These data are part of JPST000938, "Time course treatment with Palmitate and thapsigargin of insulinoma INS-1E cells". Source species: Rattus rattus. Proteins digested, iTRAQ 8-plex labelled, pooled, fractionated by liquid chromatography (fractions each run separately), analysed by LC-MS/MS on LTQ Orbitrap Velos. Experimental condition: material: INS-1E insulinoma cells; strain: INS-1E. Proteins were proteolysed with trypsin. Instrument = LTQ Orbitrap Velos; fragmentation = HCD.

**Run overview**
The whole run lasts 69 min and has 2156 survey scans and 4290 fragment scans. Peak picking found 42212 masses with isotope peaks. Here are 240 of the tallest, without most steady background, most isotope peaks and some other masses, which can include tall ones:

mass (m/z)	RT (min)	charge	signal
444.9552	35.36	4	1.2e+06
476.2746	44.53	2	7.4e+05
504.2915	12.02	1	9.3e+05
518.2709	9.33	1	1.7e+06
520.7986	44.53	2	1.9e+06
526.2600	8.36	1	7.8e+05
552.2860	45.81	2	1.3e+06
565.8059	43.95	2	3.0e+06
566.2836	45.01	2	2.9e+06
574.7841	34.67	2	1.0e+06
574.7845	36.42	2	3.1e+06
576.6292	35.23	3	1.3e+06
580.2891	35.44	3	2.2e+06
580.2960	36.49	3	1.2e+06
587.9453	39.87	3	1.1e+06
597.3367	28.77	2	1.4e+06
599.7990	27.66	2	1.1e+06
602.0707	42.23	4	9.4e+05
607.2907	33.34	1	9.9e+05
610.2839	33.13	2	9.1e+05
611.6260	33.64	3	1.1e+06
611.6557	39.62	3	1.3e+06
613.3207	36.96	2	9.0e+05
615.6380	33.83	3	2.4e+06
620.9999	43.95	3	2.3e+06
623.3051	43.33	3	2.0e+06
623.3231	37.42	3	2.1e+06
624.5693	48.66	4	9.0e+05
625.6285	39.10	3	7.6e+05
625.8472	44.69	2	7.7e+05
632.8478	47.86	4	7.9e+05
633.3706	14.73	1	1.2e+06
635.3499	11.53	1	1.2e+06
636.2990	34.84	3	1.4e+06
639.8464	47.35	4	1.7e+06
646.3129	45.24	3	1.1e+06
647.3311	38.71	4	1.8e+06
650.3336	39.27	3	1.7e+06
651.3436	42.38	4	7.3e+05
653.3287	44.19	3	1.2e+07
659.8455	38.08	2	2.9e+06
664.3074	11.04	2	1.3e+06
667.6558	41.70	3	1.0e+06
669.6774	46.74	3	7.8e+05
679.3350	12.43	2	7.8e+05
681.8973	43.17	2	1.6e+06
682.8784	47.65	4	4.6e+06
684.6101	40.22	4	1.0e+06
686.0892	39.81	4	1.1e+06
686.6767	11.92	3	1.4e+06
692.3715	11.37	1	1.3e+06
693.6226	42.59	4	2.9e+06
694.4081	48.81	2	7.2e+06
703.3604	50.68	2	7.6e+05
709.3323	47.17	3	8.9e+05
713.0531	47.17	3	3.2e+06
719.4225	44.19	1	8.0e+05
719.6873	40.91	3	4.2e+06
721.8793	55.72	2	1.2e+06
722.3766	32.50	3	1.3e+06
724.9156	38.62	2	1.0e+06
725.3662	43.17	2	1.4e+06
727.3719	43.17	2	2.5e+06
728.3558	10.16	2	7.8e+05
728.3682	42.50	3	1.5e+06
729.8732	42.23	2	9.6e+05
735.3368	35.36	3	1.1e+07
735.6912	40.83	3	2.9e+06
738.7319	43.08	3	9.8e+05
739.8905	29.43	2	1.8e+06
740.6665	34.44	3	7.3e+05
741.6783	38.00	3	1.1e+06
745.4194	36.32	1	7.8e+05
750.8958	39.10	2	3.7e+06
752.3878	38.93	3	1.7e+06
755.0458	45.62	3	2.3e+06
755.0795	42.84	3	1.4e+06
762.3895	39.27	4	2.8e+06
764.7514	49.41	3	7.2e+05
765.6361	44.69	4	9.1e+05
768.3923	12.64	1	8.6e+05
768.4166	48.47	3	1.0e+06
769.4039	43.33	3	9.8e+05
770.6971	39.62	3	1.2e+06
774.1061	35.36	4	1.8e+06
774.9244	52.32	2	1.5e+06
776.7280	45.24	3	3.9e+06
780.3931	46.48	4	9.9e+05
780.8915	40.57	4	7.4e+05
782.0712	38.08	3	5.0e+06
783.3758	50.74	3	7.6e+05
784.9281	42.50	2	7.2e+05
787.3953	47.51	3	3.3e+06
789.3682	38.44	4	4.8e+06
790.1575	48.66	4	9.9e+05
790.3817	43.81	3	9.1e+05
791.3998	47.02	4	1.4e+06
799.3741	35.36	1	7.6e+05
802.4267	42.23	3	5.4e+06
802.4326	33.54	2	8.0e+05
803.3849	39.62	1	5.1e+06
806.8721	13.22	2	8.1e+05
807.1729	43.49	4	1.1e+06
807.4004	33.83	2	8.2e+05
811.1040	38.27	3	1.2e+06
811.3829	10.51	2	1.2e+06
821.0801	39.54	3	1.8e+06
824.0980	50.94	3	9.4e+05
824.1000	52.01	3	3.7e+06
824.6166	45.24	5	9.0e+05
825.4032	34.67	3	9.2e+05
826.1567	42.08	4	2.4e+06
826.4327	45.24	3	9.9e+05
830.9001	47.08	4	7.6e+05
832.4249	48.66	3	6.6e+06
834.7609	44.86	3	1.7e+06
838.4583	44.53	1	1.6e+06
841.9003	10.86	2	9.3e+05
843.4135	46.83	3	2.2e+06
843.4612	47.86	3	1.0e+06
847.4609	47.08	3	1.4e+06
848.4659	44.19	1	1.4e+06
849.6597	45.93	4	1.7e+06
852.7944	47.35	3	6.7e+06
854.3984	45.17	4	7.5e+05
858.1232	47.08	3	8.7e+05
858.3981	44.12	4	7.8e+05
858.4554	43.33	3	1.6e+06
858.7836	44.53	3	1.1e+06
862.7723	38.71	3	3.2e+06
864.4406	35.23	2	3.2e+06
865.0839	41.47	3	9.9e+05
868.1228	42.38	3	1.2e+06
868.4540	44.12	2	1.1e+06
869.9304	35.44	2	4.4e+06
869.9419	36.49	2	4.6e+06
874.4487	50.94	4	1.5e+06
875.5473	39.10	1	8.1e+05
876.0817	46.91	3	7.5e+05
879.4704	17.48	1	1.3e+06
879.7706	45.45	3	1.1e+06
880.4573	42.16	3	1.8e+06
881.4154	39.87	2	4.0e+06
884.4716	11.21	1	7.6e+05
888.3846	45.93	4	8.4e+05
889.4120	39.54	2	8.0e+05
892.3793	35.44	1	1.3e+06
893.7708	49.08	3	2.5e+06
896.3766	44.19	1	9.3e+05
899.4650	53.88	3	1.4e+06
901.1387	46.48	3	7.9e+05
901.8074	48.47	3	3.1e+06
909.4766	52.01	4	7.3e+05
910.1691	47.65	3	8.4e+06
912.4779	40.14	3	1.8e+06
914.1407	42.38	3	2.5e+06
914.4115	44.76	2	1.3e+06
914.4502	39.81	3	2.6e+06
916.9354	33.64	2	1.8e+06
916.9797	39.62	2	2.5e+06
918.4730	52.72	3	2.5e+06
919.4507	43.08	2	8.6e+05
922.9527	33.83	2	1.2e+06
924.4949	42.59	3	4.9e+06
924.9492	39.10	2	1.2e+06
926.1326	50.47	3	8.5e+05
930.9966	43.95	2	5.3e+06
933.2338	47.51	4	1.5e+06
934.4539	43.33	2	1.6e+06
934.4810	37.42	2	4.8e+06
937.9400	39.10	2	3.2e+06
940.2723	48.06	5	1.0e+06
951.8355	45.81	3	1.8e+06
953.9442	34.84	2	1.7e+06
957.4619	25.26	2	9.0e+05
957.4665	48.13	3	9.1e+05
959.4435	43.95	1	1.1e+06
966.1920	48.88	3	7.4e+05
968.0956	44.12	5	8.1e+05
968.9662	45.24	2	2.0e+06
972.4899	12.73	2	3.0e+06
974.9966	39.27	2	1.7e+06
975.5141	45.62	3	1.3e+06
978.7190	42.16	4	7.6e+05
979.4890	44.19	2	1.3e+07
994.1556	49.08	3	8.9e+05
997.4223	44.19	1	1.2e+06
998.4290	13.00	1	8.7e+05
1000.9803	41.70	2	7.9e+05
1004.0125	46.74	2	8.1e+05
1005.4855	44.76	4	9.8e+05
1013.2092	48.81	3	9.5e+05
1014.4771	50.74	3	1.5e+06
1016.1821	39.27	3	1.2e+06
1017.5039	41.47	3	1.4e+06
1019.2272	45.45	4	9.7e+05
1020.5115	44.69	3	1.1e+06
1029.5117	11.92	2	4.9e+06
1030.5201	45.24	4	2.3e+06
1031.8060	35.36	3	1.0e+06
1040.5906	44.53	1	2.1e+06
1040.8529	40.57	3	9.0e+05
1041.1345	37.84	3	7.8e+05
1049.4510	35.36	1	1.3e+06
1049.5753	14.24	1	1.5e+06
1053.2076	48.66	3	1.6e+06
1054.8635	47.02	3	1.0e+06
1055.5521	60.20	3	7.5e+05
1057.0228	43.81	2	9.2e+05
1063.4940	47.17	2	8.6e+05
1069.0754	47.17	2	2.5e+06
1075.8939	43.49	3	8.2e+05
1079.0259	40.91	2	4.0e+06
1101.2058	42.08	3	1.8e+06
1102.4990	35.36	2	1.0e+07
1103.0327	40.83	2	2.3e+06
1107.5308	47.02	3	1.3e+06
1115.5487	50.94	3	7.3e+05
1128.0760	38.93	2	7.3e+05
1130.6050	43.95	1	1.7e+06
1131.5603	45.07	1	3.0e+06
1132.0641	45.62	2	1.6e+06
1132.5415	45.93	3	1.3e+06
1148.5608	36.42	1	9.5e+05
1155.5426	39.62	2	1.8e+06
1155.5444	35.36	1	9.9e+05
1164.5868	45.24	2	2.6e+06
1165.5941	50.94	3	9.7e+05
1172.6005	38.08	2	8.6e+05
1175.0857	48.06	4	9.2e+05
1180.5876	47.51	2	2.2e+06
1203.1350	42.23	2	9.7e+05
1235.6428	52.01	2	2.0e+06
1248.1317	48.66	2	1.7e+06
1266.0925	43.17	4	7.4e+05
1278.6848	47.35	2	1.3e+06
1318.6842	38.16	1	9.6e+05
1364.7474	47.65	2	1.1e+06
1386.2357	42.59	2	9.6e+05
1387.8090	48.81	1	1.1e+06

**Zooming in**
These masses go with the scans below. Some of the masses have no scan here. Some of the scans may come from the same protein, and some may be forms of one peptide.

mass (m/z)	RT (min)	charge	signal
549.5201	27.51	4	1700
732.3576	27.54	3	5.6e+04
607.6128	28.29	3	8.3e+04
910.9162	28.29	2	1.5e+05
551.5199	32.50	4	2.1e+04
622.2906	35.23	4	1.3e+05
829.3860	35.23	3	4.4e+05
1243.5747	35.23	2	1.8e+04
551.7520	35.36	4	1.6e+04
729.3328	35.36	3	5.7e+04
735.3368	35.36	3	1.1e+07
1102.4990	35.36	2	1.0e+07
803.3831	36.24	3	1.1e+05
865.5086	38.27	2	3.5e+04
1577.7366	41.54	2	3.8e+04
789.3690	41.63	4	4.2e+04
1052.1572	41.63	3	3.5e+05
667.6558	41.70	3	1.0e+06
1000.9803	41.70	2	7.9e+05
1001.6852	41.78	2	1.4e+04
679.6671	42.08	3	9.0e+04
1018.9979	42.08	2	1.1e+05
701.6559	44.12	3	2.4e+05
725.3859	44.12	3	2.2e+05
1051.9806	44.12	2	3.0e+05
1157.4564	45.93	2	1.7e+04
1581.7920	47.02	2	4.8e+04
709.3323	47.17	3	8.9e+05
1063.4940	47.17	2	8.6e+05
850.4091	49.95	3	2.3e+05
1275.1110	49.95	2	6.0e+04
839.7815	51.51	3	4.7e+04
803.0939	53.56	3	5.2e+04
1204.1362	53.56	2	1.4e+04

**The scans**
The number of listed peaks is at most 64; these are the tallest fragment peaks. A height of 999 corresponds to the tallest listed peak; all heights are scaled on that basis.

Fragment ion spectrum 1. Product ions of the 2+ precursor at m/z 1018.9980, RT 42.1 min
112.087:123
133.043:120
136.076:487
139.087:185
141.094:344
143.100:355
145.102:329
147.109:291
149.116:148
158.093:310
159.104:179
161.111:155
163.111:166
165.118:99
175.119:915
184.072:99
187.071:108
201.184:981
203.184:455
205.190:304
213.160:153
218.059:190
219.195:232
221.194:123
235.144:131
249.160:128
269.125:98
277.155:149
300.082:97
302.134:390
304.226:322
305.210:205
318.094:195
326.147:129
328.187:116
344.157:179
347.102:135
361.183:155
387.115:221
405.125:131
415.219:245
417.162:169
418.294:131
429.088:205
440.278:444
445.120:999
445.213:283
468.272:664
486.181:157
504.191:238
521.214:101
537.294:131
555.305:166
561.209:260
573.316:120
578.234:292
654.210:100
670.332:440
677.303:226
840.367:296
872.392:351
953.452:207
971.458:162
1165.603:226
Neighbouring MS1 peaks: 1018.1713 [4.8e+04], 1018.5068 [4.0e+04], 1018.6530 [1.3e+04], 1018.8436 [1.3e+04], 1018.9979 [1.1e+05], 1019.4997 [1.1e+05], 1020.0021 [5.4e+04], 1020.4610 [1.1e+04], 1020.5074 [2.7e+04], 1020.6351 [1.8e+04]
Annotation:
mz,ion
175.119,y1
361.183,y3
521.214,y4
578.234,y5
677.303,y6
840.367,y7
953.452,y8
1165.603,y10
468.272,b1
555.305,b2
670.332,b3
872.392,b5
971.458,b6
158.093,y1-NH3
344.157,y3-NH3
504.191,y4-NH3
561.209,y5-NH3
537.294,b2-H2O
440.278,a1
300.082,internal N(deam)SD-H2O
302.134,internal SDV
318.094,internal N(deam)SD
328.187,internal DVI
347.102,internal C(cam)GE
405.125,internal SN(deam)SD
415.219,internal SDVI
417.162,internal N(deam)SDV
112.087,R-NH3 immonium
133.043,C(cam) immonium
136.076,Y immonium
305.210,cleaved tag
Candidate: (itraq8)-YSN(deam)SDVIIYVGC(cam)GER, high

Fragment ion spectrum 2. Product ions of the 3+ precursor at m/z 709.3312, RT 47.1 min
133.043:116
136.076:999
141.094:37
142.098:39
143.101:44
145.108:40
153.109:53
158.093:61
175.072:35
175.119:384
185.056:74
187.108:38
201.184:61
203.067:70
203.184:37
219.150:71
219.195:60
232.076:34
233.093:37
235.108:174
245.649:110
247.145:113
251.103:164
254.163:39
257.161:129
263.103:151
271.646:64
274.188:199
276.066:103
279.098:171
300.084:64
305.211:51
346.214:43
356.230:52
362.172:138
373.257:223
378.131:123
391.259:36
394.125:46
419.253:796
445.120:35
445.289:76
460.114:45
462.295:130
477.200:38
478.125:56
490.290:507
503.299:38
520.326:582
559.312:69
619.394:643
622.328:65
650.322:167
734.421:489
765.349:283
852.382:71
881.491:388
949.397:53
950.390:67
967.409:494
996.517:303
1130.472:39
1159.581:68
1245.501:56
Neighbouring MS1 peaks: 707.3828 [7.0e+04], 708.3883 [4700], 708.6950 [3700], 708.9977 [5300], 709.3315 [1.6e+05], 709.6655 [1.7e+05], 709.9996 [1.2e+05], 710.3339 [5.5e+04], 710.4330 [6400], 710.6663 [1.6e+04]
Annotation:
mz,ion
175.119,y1
274.188,y2
373.257,y3
520.326,y4
619.394,y5
734.421,y6
881.491,y7
996.517,y8
1159.581,y9
419.253,b1
490.290,b2
650.322,b3
765.349,b4
852.382,b5
967.409,b6
1130.472,b7
1245.501,b8
158.093,y1-NH3
257.161,y2-NH3
356.230,y3-NH3
503.299,y4-NH3
949.397,b6-H2O
950.390,b6-NH3
391.259,a1
462.295,a2
622.328,a3
175.072,internal DS-CO
185.056,internal DS-H2O
203.067,internal DS
219.150,internal VF-CO
232.076,internal AC(cam)
235.108,internal DF-CO
247.145,internal VF
251.103,internal DY-CO
263.103,internal DF
276.066,internal C(cam)D
279.098,internal DY
346.214,internal VFV
362.172,internal FDV
378.131,internal DFD
394.125,internal DYD
477.200,internal DFDV
478.125,internal C(cam)DSD
133.043,C(cam) immonium
136.076,Y immonium
305.211,cleaved tag
Candidate: (itraq8)-NAC(cam)DSDYDFDVFVVR, high

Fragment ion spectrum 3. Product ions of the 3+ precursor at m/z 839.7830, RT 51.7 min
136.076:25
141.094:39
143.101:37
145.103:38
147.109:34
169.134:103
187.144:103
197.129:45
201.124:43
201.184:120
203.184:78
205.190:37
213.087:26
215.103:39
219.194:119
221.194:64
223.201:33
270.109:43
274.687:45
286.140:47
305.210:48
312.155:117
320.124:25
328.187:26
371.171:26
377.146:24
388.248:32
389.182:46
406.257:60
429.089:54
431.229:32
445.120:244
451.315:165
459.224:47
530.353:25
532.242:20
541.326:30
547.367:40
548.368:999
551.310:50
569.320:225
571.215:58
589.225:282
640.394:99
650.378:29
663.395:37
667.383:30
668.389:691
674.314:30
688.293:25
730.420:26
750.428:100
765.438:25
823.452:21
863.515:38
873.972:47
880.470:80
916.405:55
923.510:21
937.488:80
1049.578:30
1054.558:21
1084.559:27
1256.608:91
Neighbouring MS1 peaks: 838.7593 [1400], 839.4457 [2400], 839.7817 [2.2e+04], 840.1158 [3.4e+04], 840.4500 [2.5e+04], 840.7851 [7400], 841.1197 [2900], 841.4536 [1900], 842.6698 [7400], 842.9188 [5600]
Annotation:
mz,ion
451.315,y1
548.368,y2
274.687,y2++
663.395,y3
750.428,y4
863.515,y5
1049.578,y7
406.257,b1
569.320,b2
668.389,b3
765.438,b4
880.470,b5
937.488,b6
1084.559,b7
1256.608,b9
530.353,y2-H2O
551.310,b2-H2O
650.378,b3-H2O
541.326,a2
640.394,a3
169.134,internal VP-CO
197.129,internal VP
201.124,internal LS
213.087,internal PD
215.103,internal VD
270.109,internal PDG
286.140,internal GDI
312.155,internal VPD
320.124,internal DGF
328.187,internal DIV
377.146,internal DGFG
589.225,internal PDGFGD
136.076,Y immonium
305.210,cleaved tag
Candidate: (itraq8)-TYVPDGFGDIVDALSDPK(itraq8), high

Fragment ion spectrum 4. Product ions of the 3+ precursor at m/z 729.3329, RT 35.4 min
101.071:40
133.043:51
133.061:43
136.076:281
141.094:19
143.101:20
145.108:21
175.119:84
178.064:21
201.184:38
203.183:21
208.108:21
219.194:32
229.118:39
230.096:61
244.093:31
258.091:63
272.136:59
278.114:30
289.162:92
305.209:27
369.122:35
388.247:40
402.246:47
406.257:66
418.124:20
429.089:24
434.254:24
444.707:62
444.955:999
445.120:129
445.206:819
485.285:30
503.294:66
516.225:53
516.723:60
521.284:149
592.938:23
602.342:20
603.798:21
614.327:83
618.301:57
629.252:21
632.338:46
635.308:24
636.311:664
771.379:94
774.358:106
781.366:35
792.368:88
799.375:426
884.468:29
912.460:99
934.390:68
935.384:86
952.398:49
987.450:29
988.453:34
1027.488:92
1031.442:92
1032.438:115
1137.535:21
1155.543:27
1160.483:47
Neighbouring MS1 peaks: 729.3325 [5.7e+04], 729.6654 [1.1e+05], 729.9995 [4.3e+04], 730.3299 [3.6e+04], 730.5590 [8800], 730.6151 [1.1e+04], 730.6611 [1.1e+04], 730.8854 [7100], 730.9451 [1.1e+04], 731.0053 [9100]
Annotation: none made
Candidate: unknown

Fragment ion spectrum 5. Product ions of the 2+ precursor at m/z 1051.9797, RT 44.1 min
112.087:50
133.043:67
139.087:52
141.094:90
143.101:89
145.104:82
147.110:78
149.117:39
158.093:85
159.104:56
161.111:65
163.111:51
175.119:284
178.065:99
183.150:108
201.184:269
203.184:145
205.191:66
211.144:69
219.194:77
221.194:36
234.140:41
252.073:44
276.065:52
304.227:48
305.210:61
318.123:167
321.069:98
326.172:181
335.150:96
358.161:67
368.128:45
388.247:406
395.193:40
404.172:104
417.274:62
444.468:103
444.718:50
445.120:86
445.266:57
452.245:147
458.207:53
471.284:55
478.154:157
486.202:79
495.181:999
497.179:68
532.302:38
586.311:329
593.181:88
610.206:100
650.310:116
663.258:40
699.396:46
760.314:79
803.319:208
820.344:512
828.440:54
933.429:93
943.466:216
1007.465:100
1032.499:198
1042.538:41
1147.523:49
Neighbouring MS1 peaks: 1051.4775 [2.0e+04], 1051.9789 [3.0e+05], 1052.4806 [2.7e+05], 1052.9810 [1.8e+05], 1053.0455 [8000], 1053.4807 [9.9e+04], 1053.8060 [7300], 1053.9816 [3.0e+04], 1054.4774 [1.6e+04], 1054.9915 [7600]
Annotation:
mz,ion
175.119,y1
335.150,y2
495.181,y3
610.206,y4
820.344,y6
933.429,y7
1032.499,y8
1147.523,y9
452.245,b1
158.093,y1-NH3
318.123,y2-NH3
478.154,y3-NH3
593.181,y4-NH3
803.319,y6-NH3
650.310,b3-CH4SO
1007.465,b6-CH4SO
183.150,internal IP-CO
211.144,internal IP
276.065,internal DC(cam)
321.069,internal C(cam)C(cam)
326.172,internal PLD
358.161,internal DLE
486.202,internal PLDC(cam)
112.087,R-NH3 immonium
133.043,C(cam) immonium
305.210,cleaved tag
Candidate: (itraq8)-M(ox)M(ox)DLEDVIPLDC(cam)C(cam)R, high

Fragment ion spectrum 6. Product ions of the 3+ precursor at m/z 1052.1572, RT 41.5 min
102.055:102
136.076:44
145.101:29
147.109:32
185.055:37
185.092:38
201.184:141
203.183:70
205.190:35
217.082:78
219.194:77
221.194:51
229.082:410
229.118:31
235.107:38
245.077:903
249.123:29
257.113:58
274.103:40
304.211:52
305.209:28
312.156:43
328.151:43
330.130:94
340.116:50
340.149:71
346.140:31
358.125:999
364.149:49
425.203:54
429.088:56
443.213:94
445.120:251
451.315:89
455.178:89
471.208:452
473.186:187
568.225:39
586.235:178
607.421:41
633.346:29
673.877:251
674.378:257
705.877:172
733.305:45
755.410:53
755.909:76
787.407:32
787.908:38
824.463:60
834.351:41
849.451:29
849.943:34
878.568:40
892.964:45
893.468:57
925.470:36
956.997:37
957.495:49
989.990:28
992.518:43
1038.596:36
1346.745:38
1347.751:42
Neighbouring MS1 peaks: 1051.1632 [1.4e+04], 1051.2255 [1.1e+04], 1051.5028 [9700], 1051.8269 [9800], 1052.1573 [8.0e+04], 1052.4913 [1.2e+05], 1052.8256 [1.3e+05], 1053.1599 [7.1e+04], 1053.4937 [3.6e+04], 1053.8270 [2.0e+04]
Annotation:
mz,ion
451.315,y1
607.421,y2
304.211,y2++
878.568,y5
1038.596,y6
705.877,y9++
787.407,y10++
229.082,b2
358.125,b3
471.208,b4
586.235,b5
733.305,b6
834.351,b7
1346.745,y9-CH4SO
673.877,y9-CH4SO++
755.410,y10-CH4SO++
340.116,b3-H2O
568.225,b5-H2O
330.130,a3
443.213,a4
217.082,internal DE-CO
229.118,internal ID
245.077,internal DE
249.123,internal FT
274.103,internal TGD
346.140,internal DFT-H2O
364.149,internal DFT
473.186,internal DEID
102.055,E immonium
136.076,Y immonium
305.209,cleaved tag
674.378,y9-CH4SO++ M+1
755.909,y10-CH4SO++ M+1
787.908,y10++ M+1
1347.751,y9-CH4SO M+1
Candidate: (ac)-ADEIDFTTGDAGASSTYPM(ox)QC(cam)SALRK(itraq8), fairly high

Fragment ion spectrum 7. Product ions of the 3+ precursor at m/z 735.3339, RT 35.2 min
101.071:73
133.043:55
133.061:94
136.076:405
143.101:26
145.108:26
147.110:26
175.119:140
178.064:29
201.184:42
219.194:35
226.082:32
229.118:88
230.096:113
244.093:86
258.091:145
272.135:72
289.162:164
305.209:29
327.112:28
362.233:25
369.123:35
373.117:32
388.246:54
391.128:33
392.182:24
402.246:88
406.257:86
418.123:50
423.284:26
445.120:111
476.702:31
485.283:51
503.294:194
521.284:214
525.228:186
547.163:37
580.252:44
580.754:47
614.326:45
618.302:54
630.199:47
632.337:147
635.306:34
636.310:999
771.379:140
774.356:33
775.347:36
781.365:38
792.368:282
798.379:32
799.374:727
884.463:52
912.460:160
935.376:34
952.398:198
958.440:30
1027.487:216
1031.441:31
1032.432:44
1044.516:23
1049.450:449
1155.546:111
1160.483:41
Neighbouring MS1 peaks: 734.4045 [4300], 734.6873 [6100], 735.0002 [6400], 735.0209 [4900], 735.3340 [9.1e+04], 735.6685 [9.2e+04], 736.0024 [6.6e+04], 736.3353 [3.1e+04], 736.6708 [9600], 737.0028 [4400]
Annotation:
mz,ion
175.119,y1
289.162,y2
402.246,y3
503.294,y4
632.337,y5
792.368,y6
952.398,y7
476.702,y7++
1049.450,y8
525.228,y8++
406.257,b1
521.284,b2
636.310,b3
799.374,b4
912.460,b5
1027.487,b6
1155.546,b7
272.135,y2-NH3
485.283,y4-H2O
614.326,y5-H2O
774.356,y6-H2O
775.347,y6-NH3
935.376,y7-NH3
1031.441,y8-H2O
1032.432,y8-NH3
1160.483,y9-NH3
580.252,y9-H2O++
618.302,b3-H2O
781.365,b4-H2O
771.379,a4
884.463,a5
229.118,internal LD
230.096,internal PC(cam)-CO
244.093,internal DQ
258.091,internal PC(cam)
373.117,internal C(cam)ET-H2O
391.128,internal C(cam)ET
392.182,internal DYL
418.123,internal PC(cam)C(cam)
547.163,internal PC(cam)C(cam)E
101.071,Q immonium
133.043,C(cam) immonium
136.076,Y immonium
305.209,cleaved tag
580.754,y9-H2O++ M+1
Candidate: (itraq8)-TDDYLDQPC(cam)C(cam)ETINR, high

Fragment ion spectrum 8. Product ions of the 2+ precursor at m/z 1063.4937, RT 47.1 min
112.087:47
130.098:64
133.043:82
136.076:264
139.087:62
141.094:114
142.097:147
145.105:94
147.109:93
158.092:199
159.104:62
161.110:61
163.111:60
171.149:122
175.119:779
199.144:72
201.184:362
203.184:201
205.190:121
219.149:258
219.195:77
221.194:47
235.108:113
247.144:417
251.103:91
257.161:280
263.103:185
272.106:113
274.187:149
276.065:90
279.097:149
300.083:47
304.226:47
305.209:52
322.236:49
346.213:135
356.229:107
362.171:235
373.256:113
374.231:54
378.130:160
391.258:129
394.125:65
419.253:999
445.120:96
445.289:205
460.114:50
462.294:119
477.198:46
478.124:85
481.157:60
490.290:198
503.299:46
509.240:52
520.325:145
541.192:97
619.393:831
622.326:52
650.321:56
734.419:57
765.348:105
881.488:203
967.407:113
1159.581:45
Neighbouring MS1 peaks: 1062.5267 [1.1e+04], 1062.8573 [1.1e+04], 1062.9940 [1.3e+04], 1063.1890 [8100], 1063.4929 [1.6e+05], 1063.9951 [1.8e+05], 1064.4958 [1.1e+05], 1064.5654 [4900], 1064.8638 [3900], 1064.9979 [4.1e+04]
Same neutral mass as scan 2, at another charge and at about the same time. Shared peaks include that scan's y1, y2, y3, y4, y5, y6, y7 and y9.
Annotation:
mz,ion
175.119,y1
274.187,y2
373.256,y3
520.325,y4
619.393,y5
734.419,y6
881.488,y7
1159.581,y9
419.253,b1
490.290,b2
650.321,b3
765.348,b4
967.407,b6
158.092,y1-NH3
257.161,y2-NH3
356.229,y3-NH3
503.299,y4-NH3
391.258,a1
462.294,a2
622.326,a3
171.149,internal VV-CO
199.144,internal VV
219.149,internal VF-CO
235.108,internal DF-CO
247.144,internal VF
251.103,internal DY-CO
263.103,internal DF
276.065,internal C(cam)D
279.097,internal DY
346.213,internal VFV
362.171,internal FDV
378.130,internal DFD
394.125,internal DYD
477.198,internal DFDV
478.124,internal C(cam)DSD
481.157,internal DSDY
509.240,internal FDVF
541.192,internal DYDF
112.087,R-NH3 immonium
133.043,C(cam) immonium
136.076,Y immonium
305.209,cleaved tag
Candidate: (itraq8)-NAC(cam)DSDYDFDVFVVR, high

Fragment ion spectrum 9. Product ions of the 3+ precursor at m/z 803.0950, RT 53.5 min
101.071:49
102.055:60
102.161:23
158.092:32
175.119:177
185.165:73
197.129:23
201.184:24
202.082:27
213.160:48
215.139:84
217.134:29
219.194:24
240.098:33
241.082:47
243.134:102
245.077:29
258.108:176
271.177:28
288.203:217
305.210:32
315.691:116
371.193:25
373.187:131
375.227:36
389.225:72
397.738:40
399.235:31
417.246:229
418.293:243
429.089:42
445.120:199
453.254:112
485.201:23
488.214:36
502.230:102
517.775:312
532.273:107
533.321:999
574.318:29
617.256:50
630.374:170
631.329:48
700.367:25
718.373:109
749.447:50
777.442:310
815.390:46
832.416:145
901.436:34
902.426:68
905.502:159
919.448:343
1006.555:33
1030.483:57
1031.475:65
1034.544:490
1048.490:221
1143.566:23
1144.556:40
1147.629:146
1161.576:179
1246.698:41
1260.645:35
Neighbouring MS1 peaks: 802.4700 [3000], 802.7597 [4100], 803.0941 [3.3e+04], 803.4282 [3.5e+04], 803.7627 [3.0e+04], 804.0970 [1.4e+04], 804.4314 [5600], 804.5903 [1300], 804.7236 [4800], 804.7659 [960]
Annotation:
mz,ion
175.119,y1
288.203,y2
417.246,y3
532.273,y4
718.373,y6
832.416,y7
919.448,y8
1048.490,y9
1161.576,y10
1260.645,y11
418.293,b1
533.321,b2
630.374,b3
777.442,b4
905.502,b5
1034.544,b6
1147.629,b7
1246.698,b8
158.092,y1-NH3
271.177,y2-NH3
399.235,y3-H2O
700.367,y6-H2O
815.390,y7-NH3
901.436,y8-H2O
902.426,y8-NH3
1030.483,y9-H2O
1143.566,y10-H2O
1144.556,y10-NH3
749.447,a4
1006.555,a6
185.165,internal LV-CO
202.082,internal SN
213.160,internal LV
215.139,internal EL-CO
240.098,internal QE-H2O
243.134,internal EL
245.077,internal DE
258.108,internal QE
371.193,internal QEL
373.187,internal PFQ
488.214,internal DPFQ
502.230,internal PFQE
101.071,Q immonium
102.055,E immonium
305.210,cleaved tag
1031.475,y9-H2O M+1
Candidate: (itraq8)-LDPFQELVLESNSVDELR, high

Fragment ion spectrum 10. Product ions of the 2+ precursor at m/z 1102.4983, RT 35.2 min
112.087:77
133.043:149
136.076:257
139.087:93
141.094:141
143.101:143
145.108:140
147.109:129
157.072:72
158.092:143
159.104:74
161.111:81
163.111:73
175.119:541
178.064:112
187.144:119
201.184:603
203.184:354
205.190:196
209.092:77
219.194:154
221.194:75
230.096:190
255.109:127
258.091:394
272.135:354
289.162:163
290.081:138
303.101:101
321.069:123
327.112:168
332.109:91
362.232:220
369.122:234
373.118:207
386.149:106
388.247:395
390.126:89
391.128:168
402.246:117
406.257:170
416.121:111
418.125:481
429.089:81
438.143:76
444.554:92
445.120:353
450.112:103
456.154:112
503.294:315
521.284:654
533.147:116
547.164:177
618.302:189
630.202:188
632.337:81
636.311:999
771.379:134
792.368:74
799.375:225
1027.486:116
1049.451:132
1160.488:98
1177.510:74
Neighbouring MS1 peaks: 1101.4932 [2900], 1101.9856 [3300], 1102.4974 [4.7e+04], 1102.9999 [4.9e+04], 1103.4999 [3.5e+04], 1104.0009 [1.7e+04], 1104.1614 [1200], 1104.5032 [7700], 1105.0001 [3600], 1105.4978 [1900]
The same neutral mass as scan 7, at another charge and at about the same time. Recurring here: scan 7's b6, y1, y2, y3, y4, y5, y6 and y8.
Annotation:
mz,ion
175.119,y1
289.162,y2
402.246,y3
503.294,y4
632.337,y5
792.368,y6
1049.451,y8
1177.510,y9
406.257,b1
521.284,b2
636.311,b3
799.375,b4
1027.486,b6
158.092,y1-NH3
272.135,y2-NH3
1160.488,y9-NH3
618.302,b3-H2O
771.379,a4
373.118,internal C(cam)ET-H2O
386.149,internal QPC(cam)
391.128,internal C(cam)ET
418.125,internal PC(cam)C(cam)
450.112,internal C(cam)C(cam)E
547.164,internal PC(cam)C(cam)E
112.087,R-NH3 immonium
133.043,C(cam) immonium
136.076,Y immonium
Candidate: (itraq8)-TDDYLDQPC(cam)C(cam)ETINR, high

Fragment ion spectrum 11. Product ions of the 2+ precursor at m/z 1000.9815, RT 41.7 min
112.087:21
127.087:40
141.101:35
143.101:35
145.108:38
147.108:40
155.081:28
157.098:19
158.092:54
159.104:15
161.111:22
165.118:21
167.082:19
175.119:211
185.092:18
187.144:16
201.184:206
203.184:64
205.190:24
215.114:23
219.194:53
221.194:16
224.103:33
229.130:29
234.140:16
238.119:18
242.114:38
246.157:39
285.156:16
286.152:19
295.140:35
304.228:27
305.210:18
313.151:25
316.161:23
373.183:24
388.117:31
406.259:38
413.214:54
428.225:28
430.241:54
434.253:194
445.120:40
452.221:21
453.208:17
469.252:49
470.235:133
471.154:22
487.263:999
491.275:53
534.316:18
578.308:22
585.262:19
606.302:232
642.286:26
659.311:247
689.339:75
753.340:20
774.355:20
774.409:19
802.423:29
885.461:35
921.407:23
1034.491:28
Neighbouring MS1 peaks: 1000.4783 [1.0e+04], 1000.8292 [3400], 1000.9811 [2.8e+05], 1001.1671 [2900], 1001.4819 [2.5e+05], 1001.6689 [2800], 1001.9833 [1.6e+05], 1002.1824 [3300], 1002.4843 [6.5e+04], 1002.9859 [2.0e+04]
Annotation:
mz,ion
175.119,y1
246.157,y2
430.241,y4
487.263,y5
659.311,y7
921.407,y9
1034.491,y10
434.253,b1
491.275,b2
606.302,b3
753.340,b4
158.092,y1-NH3
229.130,y2-NH3
316.161,y3-NH3
413.214,y4-NH3
469.252,y5-H2O
470.235,y5-NH3
585.262,y6-NH3
642.286,y7-NH3
689.339,b4-CH4SO
802.423,b5-CH4SO
406.259,a1
578.308,a3
127.087,internal GP-CO
155.081,internal GP
157.098,internal PS-CO
167.082,internal PS-H2O
185.092,internal PS
224.103,internal GPS-H2O
242.114,internal GPS
313.151,internal GPSA
112.087,R-NH3 immonium
305.210,cleaved tag
Candidate: (itraq8)-EGDM(ox)LTLFDGDGPSAR, high

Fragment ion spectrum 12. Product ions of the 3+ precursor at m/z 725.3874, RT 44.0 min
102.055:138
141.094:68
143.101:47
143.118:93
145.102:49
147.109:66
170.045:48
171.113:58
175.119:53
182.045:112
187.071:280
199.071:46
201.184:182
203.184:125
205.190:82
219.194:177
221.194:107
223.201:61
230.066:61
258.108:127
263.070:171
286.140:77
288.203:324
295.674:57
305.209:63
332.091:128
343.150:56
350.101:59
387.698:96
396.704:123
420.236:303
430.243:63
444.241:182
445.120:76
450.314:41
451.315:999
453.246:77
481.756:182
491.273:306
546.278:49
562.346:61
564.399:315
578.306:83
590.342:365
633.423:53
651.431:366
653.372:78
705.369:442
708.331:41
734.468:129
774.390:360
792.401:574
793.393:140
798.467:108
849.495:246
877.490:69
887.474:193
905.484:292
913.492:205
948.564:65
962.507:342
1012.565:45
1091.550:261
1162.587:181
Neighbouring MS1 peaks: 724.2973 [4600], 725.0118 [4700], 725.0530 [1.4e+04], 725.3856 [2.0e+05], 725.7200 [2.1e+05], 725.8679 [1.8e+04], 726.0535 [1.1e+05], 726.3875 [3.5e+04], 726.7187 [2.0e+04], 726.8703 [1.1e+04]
Annotation:
mz,ion
451.315,y1
564.399,y2
651.431,y3
798.467,y4
913.492,y5
1012.565,y6
420.236,b1
491.273,b2
590.342,b3
705.369,b4
792.401,b5
905.484,b6
962.507,b7
1091.550,b8
1162.587,b9
633.423,y3-H2O
734.468,y4-CH4SO
849.495,y5-CH4SO
948.564,y6-CH4SO
774.390,b5-H2O
887.474,b6-H2O
562.346,a3
877.490,a6
143.118,internal AV-CO
171.113,internal AV
187.071,internal GE
258.108,internal GEA
263.070,internal DM(ox)
286.140,internal AVD
332.091,internal DM(ox)S-H2O
350.101,internal DM(ox)S
102.055,E immonium
305.209,cleaved tag
793.393,b5 M+1
Candidate: (itraq8)-DAVDSLGEAVDM(ox)SIK(itraq8), high

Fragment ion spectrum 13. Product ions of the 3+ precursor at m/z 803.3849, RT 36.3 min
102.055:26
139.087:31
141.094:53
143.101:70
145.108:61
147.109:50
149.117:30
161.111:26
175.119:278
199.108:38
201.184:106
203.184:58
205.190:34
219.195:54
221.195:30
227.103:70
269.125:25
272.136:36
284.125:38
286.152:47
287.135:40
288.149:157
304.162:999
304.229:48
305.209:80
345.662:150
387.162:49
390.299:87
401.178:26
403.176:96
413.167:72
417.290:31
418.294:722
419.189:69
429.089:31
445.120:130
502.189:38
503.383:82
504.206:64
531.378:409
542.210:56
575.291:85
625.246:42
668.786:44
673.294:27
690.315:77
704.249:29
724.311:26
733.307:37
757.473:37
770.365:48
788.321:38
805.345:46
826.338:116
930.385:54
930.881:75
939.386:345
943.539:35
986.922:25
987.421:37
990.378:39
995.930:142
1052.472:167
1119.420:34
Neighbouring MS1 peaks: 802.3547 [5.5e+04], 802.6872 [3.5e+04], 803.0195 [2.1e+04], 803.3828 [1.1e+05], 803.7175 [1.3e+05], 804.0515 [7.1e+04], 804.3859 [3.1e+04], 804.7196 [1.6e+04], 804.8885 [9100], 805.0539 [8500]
Annotation:
mz,ion
175.119,y1
304.162,y2
419.189,y3
575.291,y4
288.149,y4++
690.315,y5
345.662,y5++
805.345,y6
403.176,y6++
504.206,y8++
668.786,y11++
733.307,y12++
826.338,y14++
939.386,y16++
995.930,y17++
418.294,b1
531.378,b2
757.473,b4
943.539,b6
286.152,y2-H2O
287.135,y2-NH3
401.178,y3-H2O
673.294,y5-NH3
788.321,y6-NH3
990.378,y8-NH3
1119.420,y9-NH3
930.385,y16-H2O++
930.881,y16-NH3++
986.922,y17-H2O++
987.421,y17-NH3++
390.299,a1
503.383,a2
199.108,internal PE-CO
227.103,internal PE
272.136,internal DR
284.125,internal PEG
387.162,internal DDR
413.167,internal PEGE
502.189,internal DDDR
542.210,internal PEGEE
102.055,E immonium
305.209,cleaved tag
Candidate: (itraq8)-LLPEGEETVESDDDRDER, high

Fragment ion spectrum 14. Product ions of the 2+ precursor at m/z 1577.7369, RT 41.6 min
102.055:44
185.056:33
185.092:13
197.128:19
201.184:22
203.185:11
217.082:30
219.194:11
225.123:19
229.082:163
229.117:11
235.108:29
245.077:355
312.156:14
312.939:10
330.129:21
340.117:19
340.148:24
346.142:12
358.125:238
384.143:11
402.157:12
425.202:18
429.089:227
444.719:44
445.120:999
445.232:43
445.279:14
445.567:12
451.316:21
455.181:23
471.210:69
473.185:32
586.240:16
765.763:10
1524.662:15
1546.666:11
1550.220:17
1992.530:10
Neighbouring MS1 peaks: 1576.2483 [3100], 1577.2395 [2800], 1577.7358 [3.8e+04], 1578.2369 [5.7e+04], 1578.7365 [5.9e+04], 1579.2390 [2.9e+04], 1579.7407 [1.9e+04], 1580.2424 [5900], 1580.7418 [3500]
The same neutral mass as scan 6, in a different charge state and at about the same time. Shared peaks include that scan's b2, b3, b4, b5 and y1.
Annotation:
mz,ion
451.316,y1
229.082,b2
358.125,b3
471.210,b4
586.240,b5
340.117,b3-H2O
330.129,a3
473.185,internal DEID
102.055,E immonium
Candidate: (ac)-ADEIDFTTGDAGASSTYPM(ox)QC(cam)SALRK(itraq8), low

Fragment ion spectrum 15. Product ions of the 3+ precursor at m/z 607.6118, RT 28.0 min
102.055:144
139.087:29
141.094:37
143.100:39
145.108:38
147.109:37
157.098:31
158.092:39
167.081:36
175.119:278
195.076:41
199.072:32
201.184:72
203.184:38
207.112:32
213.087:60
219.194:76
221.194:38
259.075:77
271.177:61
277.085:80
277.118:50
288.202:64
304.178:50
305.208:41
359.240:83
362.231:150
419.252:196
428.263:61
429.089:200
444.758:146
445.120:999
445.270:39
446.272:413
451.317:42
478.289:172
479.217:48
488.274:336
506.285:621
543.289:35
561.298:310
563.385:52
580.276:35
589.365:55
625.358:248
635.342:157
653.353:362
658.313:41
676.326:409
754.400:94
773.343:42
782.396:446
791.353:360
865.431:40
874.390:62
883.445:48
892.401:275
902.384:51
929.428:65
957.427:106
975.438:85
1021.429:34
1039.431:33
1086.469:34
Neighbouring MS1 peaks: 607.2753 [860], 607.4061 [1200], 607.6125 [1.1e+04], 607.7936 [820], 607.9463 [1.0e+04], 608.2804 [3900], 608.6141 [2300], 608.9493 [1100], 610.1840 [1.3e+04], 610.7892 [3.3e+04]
Annotation:
mz,ion
175.119,y1
288.202,y2
359.240,y3
446.272,y4
561.298,y5
676.326,y6
791.353,y7
892.401,y8
1039.431,y9
362.231,b1
419.252,b2
506.285,b3
653.353,b4
782.396,b5
929.428,b6
158.092,y1-NH3
271.177,y2-NH3
428.263,y4-H2O
543.289,y5-H2O
658.313,y6-H2O
773.343,y7-H2O
874.390,y8-H2O
975.438,y9-CH4SO
1021.429,y9-H2O
488.274,b3-H2O
635.342,b4-H2O
865.431,b6-CH4SO
478.289,a3
625.358,a4
754.400,a5
259.075,internal EM(ox)-H2O
277.085,internal EM(ox)
277.118,internal FE
102.055,E immonium
305.208,cleaved tag
Candidate: (itraq8)-GGSFEM(ox)TDDDSAIR, high

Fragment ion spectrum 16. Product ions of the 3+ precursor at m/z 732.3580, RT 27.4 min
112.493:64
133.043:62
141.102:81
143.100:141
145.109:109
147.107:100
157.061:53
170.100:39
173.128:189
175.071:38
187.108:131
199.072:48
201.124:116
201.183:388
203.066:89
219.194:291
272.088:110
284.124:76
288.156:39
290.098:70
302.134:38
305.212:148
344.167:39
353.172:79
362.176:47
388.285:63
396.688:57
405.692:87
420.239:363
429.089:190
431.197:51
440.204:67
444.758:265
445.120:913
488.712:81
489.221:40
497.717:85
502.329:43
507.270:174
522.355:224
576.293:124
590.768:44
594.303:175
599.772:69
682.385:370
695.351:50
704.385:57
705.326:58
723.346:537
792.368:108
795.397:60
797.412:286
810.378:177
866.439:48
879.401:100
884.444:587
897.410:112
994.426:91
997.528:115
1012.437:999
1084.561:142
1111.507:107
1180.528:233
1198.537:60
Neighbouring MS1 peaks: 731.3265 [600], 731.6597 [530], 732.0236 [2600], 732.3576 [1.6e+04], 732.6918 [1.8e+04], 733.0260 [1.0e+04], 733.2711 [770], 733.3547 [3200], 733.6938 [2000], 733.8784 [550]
Annotation:
mz,ion
522.355,y2
682.385,y3
797.412,y4
884.444,y5
997.528,y6
1084.561,y7
420.239,b1
507.270,b2
594.303,b3
723.346,b4
810.378,b5
897.410,b6
1012.437,b7
1111.507,b8
1198.537,b9
866.439,y5-H2O
576.293,b3-H2O
792.368,b5-H2O
879.401,b6-H2O
994.426,b7-H2O
1180.528,b9-H2O
695.351,a4
157.061,internal SS-H2O
173.128,internal SL-CO
175.071,internal SS
187.108,internal VS
201.124,internal SL
203.066,internal SD
272.088,internal SSD-H2O
284.124,internal SDV-H2O
288.156,internal SLS
290.098,internal SSD
302.134,internal SDV
795.397,internal SDC(cam)K(itraq8)
133.043,C(cam) immonium
305.212,cleaved tag
Candidate: (itraq8)-DSSESSDVSLSDC(cam)K(itraq8)A, high

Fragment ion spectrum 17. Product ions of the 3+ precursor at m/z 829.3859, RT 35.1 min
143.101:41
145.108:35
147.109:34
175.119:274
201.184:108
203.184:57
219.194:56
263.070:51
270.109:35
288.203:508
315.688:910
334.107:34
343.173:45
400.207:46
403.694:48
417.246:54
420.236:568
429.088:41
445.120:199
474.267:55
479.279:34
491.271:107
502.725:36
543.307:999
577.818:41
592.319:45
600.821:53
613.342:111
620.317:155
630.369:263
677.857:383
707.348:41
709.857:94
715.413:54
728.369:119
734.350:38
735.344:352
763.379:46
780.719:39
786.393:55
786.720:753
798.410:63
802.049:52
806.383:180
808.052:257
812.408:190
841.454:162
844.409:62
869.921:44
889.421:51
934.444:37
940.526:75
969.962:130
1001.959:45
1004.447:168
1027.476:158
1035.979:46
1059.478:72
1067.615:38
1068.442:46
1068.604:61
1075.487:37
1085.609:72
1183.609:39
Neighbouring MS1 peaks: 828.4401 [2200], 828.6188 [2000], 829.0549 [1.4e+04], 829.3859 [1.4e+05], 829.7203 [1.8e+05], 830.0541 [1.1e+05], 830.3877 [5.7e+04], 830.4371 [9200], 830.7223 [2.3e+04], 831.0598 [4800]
Annotation:
mz,ion
175.119,y1
288.203,y2
417.246,y3
630.369,y5
315.688,y5++
479.279,y8++
1085.609,y10
543.307,y10++
600.821,y11++
709.857,y13++
420.236,b1
620.317,b3
735.344,b4
806.383,b5
1068.442,b7
613.342,y5-NH3
728.369,y6-NH3
841.454,y7-NH3
940.526,y8-NH3
1183.609,y11-NH3
677.857,y13-CH4SO++
889.421,b6-CH4SO
1004.447,b7-CH4SO
1075.487,b8-CH4SO
592.319,a3
707.348,a4
808.052,precursor-CH4SO+++
263.070,internal M(ox)D
334.107,internal DAM(ox)
343.173,internal GRE
Candidate: (itraq8)-DAEDAM(ox)DAM(ox)DGAVLDGRELR, high

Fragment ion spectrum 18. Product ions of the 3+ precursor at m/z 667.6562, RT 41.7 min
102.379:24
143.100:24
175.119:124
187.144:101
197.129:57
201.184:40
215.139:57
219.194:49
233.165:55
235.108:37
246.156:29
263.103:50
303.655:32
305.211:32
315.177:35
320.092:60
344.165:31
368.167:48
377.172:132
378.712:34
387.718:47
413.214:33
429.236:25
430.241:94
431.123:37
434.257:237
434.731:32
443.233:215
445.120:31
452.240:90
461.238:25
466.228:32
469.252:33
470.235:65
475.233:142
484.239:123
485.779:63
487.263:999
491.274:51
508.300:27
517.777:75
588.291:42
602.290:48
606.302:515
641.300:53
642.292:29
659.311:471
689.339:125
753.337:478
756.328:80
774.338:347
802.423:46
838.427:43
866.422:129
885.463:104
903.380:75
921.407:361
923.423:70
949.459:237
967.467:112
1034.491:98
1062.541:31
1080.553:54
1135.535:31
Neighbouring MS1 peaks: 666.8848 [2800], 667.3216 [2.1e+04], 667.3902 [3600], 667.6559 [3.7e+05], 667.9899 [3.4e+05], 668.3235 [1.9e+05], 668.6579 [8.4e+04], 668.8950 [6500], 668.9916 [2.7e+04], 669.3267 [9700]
Same neutral mass as scan 11, in a different charge state and at about the same time. Recurring here: scan 11's b4, y1, y2, y4, y5, y7, y9 and y10.
Annotation:
mz,ion
175.119,y1
246.156,y2
430.241,y4
487.263,y5
602.290,y6
659.311,y7
774.338,y8
921.407,y9
1034.491,y10
1135.535,y11
434.257,b1
491.274,b2
606.302,b3
753.337,b4
866.422,b5
967.467,b6
1080.553,b7
315.177,y3-H2O
413.214,y4-NH3
469.252,y5-H2O
470.235,y5-NH3
641.300,y7-H2O
756.328,y8-H2O
588.291,b3-H2O
689.339,b4-CH4SO
802.423,b5-CH4SO
949.459,b6-H2O
1062.541,b7-H2O
838.427,a5
187.144,internal LT-CO
197.129,internal LT-H2O
215.139,internal LT
235.108,internal FD-CO
263.103,internal FD
320.092,internal GDM(ox)
305.211,cleaved tag
Candidate: (itraq8)-EGDM(ox)LTLFDGDGPSAR, high

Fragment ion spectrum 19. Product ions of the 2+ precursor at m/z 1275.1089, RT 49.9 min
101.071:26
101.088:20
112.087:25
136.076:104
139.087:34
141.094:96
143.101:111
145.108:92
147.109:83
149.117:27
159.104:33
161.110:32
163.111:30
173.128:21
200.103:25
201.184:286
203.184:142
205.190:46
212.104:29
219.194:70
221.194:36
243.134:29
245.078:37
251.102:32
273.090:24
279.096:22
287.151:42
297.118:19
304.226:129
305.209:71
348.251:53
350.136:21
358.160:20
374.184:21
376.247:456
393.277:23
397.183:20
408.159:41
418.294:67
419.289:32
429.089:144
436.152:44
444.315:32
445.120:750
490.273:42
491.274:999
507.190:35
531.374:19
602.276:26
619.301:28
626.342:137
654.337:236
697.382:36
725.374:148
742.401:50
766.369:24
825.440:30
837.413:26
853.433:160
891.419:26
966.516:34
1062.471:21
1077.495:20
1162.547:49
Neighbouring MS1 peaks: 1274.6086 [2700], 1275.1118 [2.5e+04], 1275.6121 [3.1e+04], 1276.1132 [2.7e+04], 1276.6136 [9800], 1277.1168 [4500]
Annotation:
mz,ion
619.301,y5
766.369,y6
837.413,y7
376.247,b1
491.274,b2
654.337,b3
725.374,b4
853.433,b5
966.516,b6
245.078,y2-H2O
358.160,y3-H2O
602.276,y5-NH3
1062.471,y9-NH3
1162.547,y10-CH4SO
348.251,a1
626.342,a3
697.382,a4
825.440,a5
200.103,internal AQ
243.134,internal LE
251.102,internal DY-CO
279.096,internal DY
350.136,internal DYA
101.071,Q immonium
112.087,R-NH3 immonium
136.076,Y immonium
305.209,cleaved tag
Candidate: (itraq8)-ADYAQLLEDM(ox)QNAFRSLED, high

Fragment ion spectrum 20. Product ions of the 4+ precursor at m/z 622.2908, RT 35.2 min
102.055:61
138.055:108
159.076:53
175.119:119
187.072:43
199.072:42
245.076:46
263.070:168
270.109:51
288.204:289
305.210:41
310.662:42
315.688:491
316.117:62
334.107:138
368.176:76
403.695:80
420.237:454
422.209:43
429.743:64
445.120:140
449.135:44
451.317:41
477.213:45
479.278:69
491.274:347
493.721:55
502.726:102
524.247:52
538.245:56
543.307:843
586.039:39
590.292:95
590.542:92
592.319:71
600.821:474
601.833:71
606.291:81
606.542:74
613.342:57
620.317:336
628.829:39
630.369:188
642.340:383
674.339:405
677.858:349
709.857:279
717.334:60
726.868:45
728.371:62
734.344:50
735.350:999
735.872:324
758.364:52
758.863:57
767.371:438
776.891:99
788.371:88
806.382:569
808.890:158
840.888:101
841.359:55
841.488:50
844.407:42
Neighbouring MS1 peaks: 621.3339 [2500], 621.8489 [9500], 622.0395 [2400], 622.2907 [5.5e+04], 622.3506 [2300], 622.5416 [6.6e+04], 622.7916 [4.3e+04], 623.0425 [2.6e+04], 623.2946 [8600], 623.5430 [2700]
Same neutral mass as scan 17, in a different charge state and at about the same time. Recurring here: scan 17's y1, y2, y5, y5++, y8++, y10++, y11++ and y13++.
Annotation:
mz,ion
175.119,y1
288.204,y2
630.369,y5
315.688,y5++
429.743,y7++
479.278,y8++
543.307,y10++
600.821,y11++
674.339,y12++
709.857,y13++
767.371,y14++
840.888,y15++
420.237,b1
491.274,b2
620.317,b3
735.350,b4
806.382,b5
613.342,y5-NH3
728.371,y6-NH3
642.340,y12-CH4SO++
677.858,y13-CH4SO++
758.364,y14-H2O++
758.863,y14-NH3++
808.890,y15-CH4SO++
717.334,b4-H2O
788.371,b5-H2O
592.319,a3
606.291,precursor-CH4SO++++
159.076,internal DA-CO
187.072,internal DA
245.076,internal ED
263.070,internal M(ox)D
316.117,internal AED
334.107,internal DAM(ox)
449.135,internal DAM(ox)D
102.055,E immonium
305.210,cleaved tag
606.542,precursor-CH4SO++++ M+1
Candidate: (itraq8)-DAEDAM(ox)DAM(ox)DGAVLDGRELR, high

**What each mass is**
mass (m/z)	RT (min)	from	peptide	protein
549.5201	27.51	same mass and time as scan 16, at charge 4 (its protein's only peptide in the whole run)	(itraq8)-DSSESSDVSLSDC(cam)K(itraq8)A	RT1-CE16 (rests on one peptide)
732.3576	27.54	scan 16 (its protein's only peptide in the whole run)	(itraq8)-DSSESSDVSLSDC(cam)K(itraq8)A	RT1-CE16 (rests on one peptide)
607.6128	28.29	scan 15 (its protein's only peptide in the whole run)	(itraq8)-GGSFEM(ox)TDDDSAIR	Dhx30 (rests on one peptide)
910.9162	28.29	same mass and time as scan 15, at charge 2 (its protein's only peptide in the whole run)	(itraq8)-GGSFEM(ox)TDDDSAIR	Dhx30 (rests on one peptide)
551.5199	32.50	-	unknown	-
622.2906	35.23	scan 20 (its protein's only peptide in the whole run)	(itraq8)-DAEDAM(ox)DAM(ox)DGAVLDGRELR	Srsf2 (rests on one peptide)
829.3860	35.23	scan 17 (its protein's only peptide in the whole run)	(itraq8)-DAEDAM(ox)DAM(ox)DGAVLDGRELR	Srsf2 (rests on one peptide)
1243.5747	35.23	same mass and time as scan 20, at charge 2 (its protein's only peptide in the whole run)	(itraq8)-DAEDAM(ox)DAM(ox)DGAVLDGRELR	Srsf2 (rests on one peptide)
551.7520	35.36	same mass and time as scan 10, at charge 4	(itraq8)-TDDYLDQPC(cam)C(cam)ETINR	Gdi2
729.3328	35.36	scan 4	unknown	-
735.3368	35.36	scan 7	(itraq8)-TDDYLDQPC(cam)C(cam)ETINR	Gdi2
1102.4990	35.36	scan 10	(itraq8)-TDDYLDQPC(cam)C(cam)ETINR	Gdi2
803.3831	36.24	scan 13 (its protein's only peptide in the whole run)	(itraq8)-LLPEGEETVESDDDRDER	C2h1orf52 (rests on one peptide)
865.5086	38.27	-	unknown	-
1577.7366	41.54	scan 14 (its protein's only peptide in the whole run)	(ac)-ADEIDFTTGDAGASSTYPM(ox)QC(cam)SALRK(itraq8) (uncertain)	Eif5a2, if the peptide is right (rests on one peptide)
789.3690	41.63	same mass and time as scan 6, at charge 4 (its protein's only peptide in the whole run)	(ac)-ADEIDFTTGDAGASSTYPM(ox)QC(cam)SALRK(itraq8)	Eif5a2 (rests on one peptide)
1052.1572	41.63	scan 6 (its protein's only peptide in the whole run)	(ac)-ADEIDFTTGDAGASSTYPM(ox)QC(cam)SALRK(itraq8)	Eif5a2 (rests on one peptide)
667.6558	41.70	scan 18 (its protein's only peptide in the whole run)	(itraq8)-EGDM(ox)LTLFDGDGPSAR	Sez6l2 (rests on one peptide)
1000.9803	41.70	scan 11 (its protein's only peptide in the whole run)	(itraq8)-EGDM(ox)LTLFDGDGPSAR	Sez6l2 (rests on one peptide)
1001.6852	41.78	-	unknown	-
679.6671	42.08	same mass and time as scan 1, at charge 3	(itraq8)-YSN(deam)SDVIIYVGC(cam)GER	Atp6v1a
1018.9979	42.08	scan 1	(itraq8)-YSN(deam)SDVIIYVGC(cam)GER	Atp6v1a
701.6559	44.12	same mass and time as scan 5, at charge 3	(itraq8)-M(ox)M(ox)DLEDVIPLDC(cam)C(cam)R	Usp47
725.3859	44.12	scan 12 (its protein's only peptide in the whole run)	(itraq8)-DAVDSLGEAVDM(ox)SIK(itraq8)	Borcs6 (rests on one peptide)
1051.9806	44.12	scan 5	(itraq8)-M(ox)M(ox)DLEDVIPLDC(cam)C(cam)R	Usp47
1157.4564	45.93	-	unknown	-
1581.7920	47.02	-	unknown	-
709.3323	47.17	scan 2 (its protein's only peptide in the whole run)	(itraq8)-NAC(cam)DSDYDFDVFVVR	Ndufv1 (rests on one peptide)
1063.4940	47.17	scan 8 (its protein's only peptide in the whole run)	(itraq8)-NAC(cam)DSDYDFDVFVVR	Ndufv1 (rests on one peptide)
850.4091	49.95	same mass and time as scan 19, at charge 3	(itraq8)-ADYAQLLEDM(ox)QNAFRSLED	Atp6v1a
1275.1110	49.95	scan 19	(itraq8)-ADYAQLLEDM(ox)QNAFRSLED	Atp6v1a
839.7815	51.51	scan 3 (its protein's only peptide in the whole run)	(itraq8)-TYVPDGFGDIVDALSDPK(itraq8)	Plcb4 (rests on one peptide)
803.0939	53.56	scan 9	(itraq8)-LDPFQELVLESNSVDELR	Usp47
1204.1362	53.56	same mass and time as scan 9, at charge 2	(itraq8)-LDPFQELVLESNSVDELR	Usp47

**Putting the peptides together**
- Scans 1 and 19: 2 peptides of V-type proton ATPase catalytic subunit A (Atp6v1a, A0A1W2Q641, Rattus norvegicus). These scans cover residues 312-326 and 645-663 of its 663 residues.
- Scans 5 and 9: 2 peptides of Ubiquitin carboxyl-terminal hydrolase 47 (Usp47, A0A8I6A571, Rattus norvegicus). These scans cover residues 664-677 and 1259-1276 of its 1395 residues.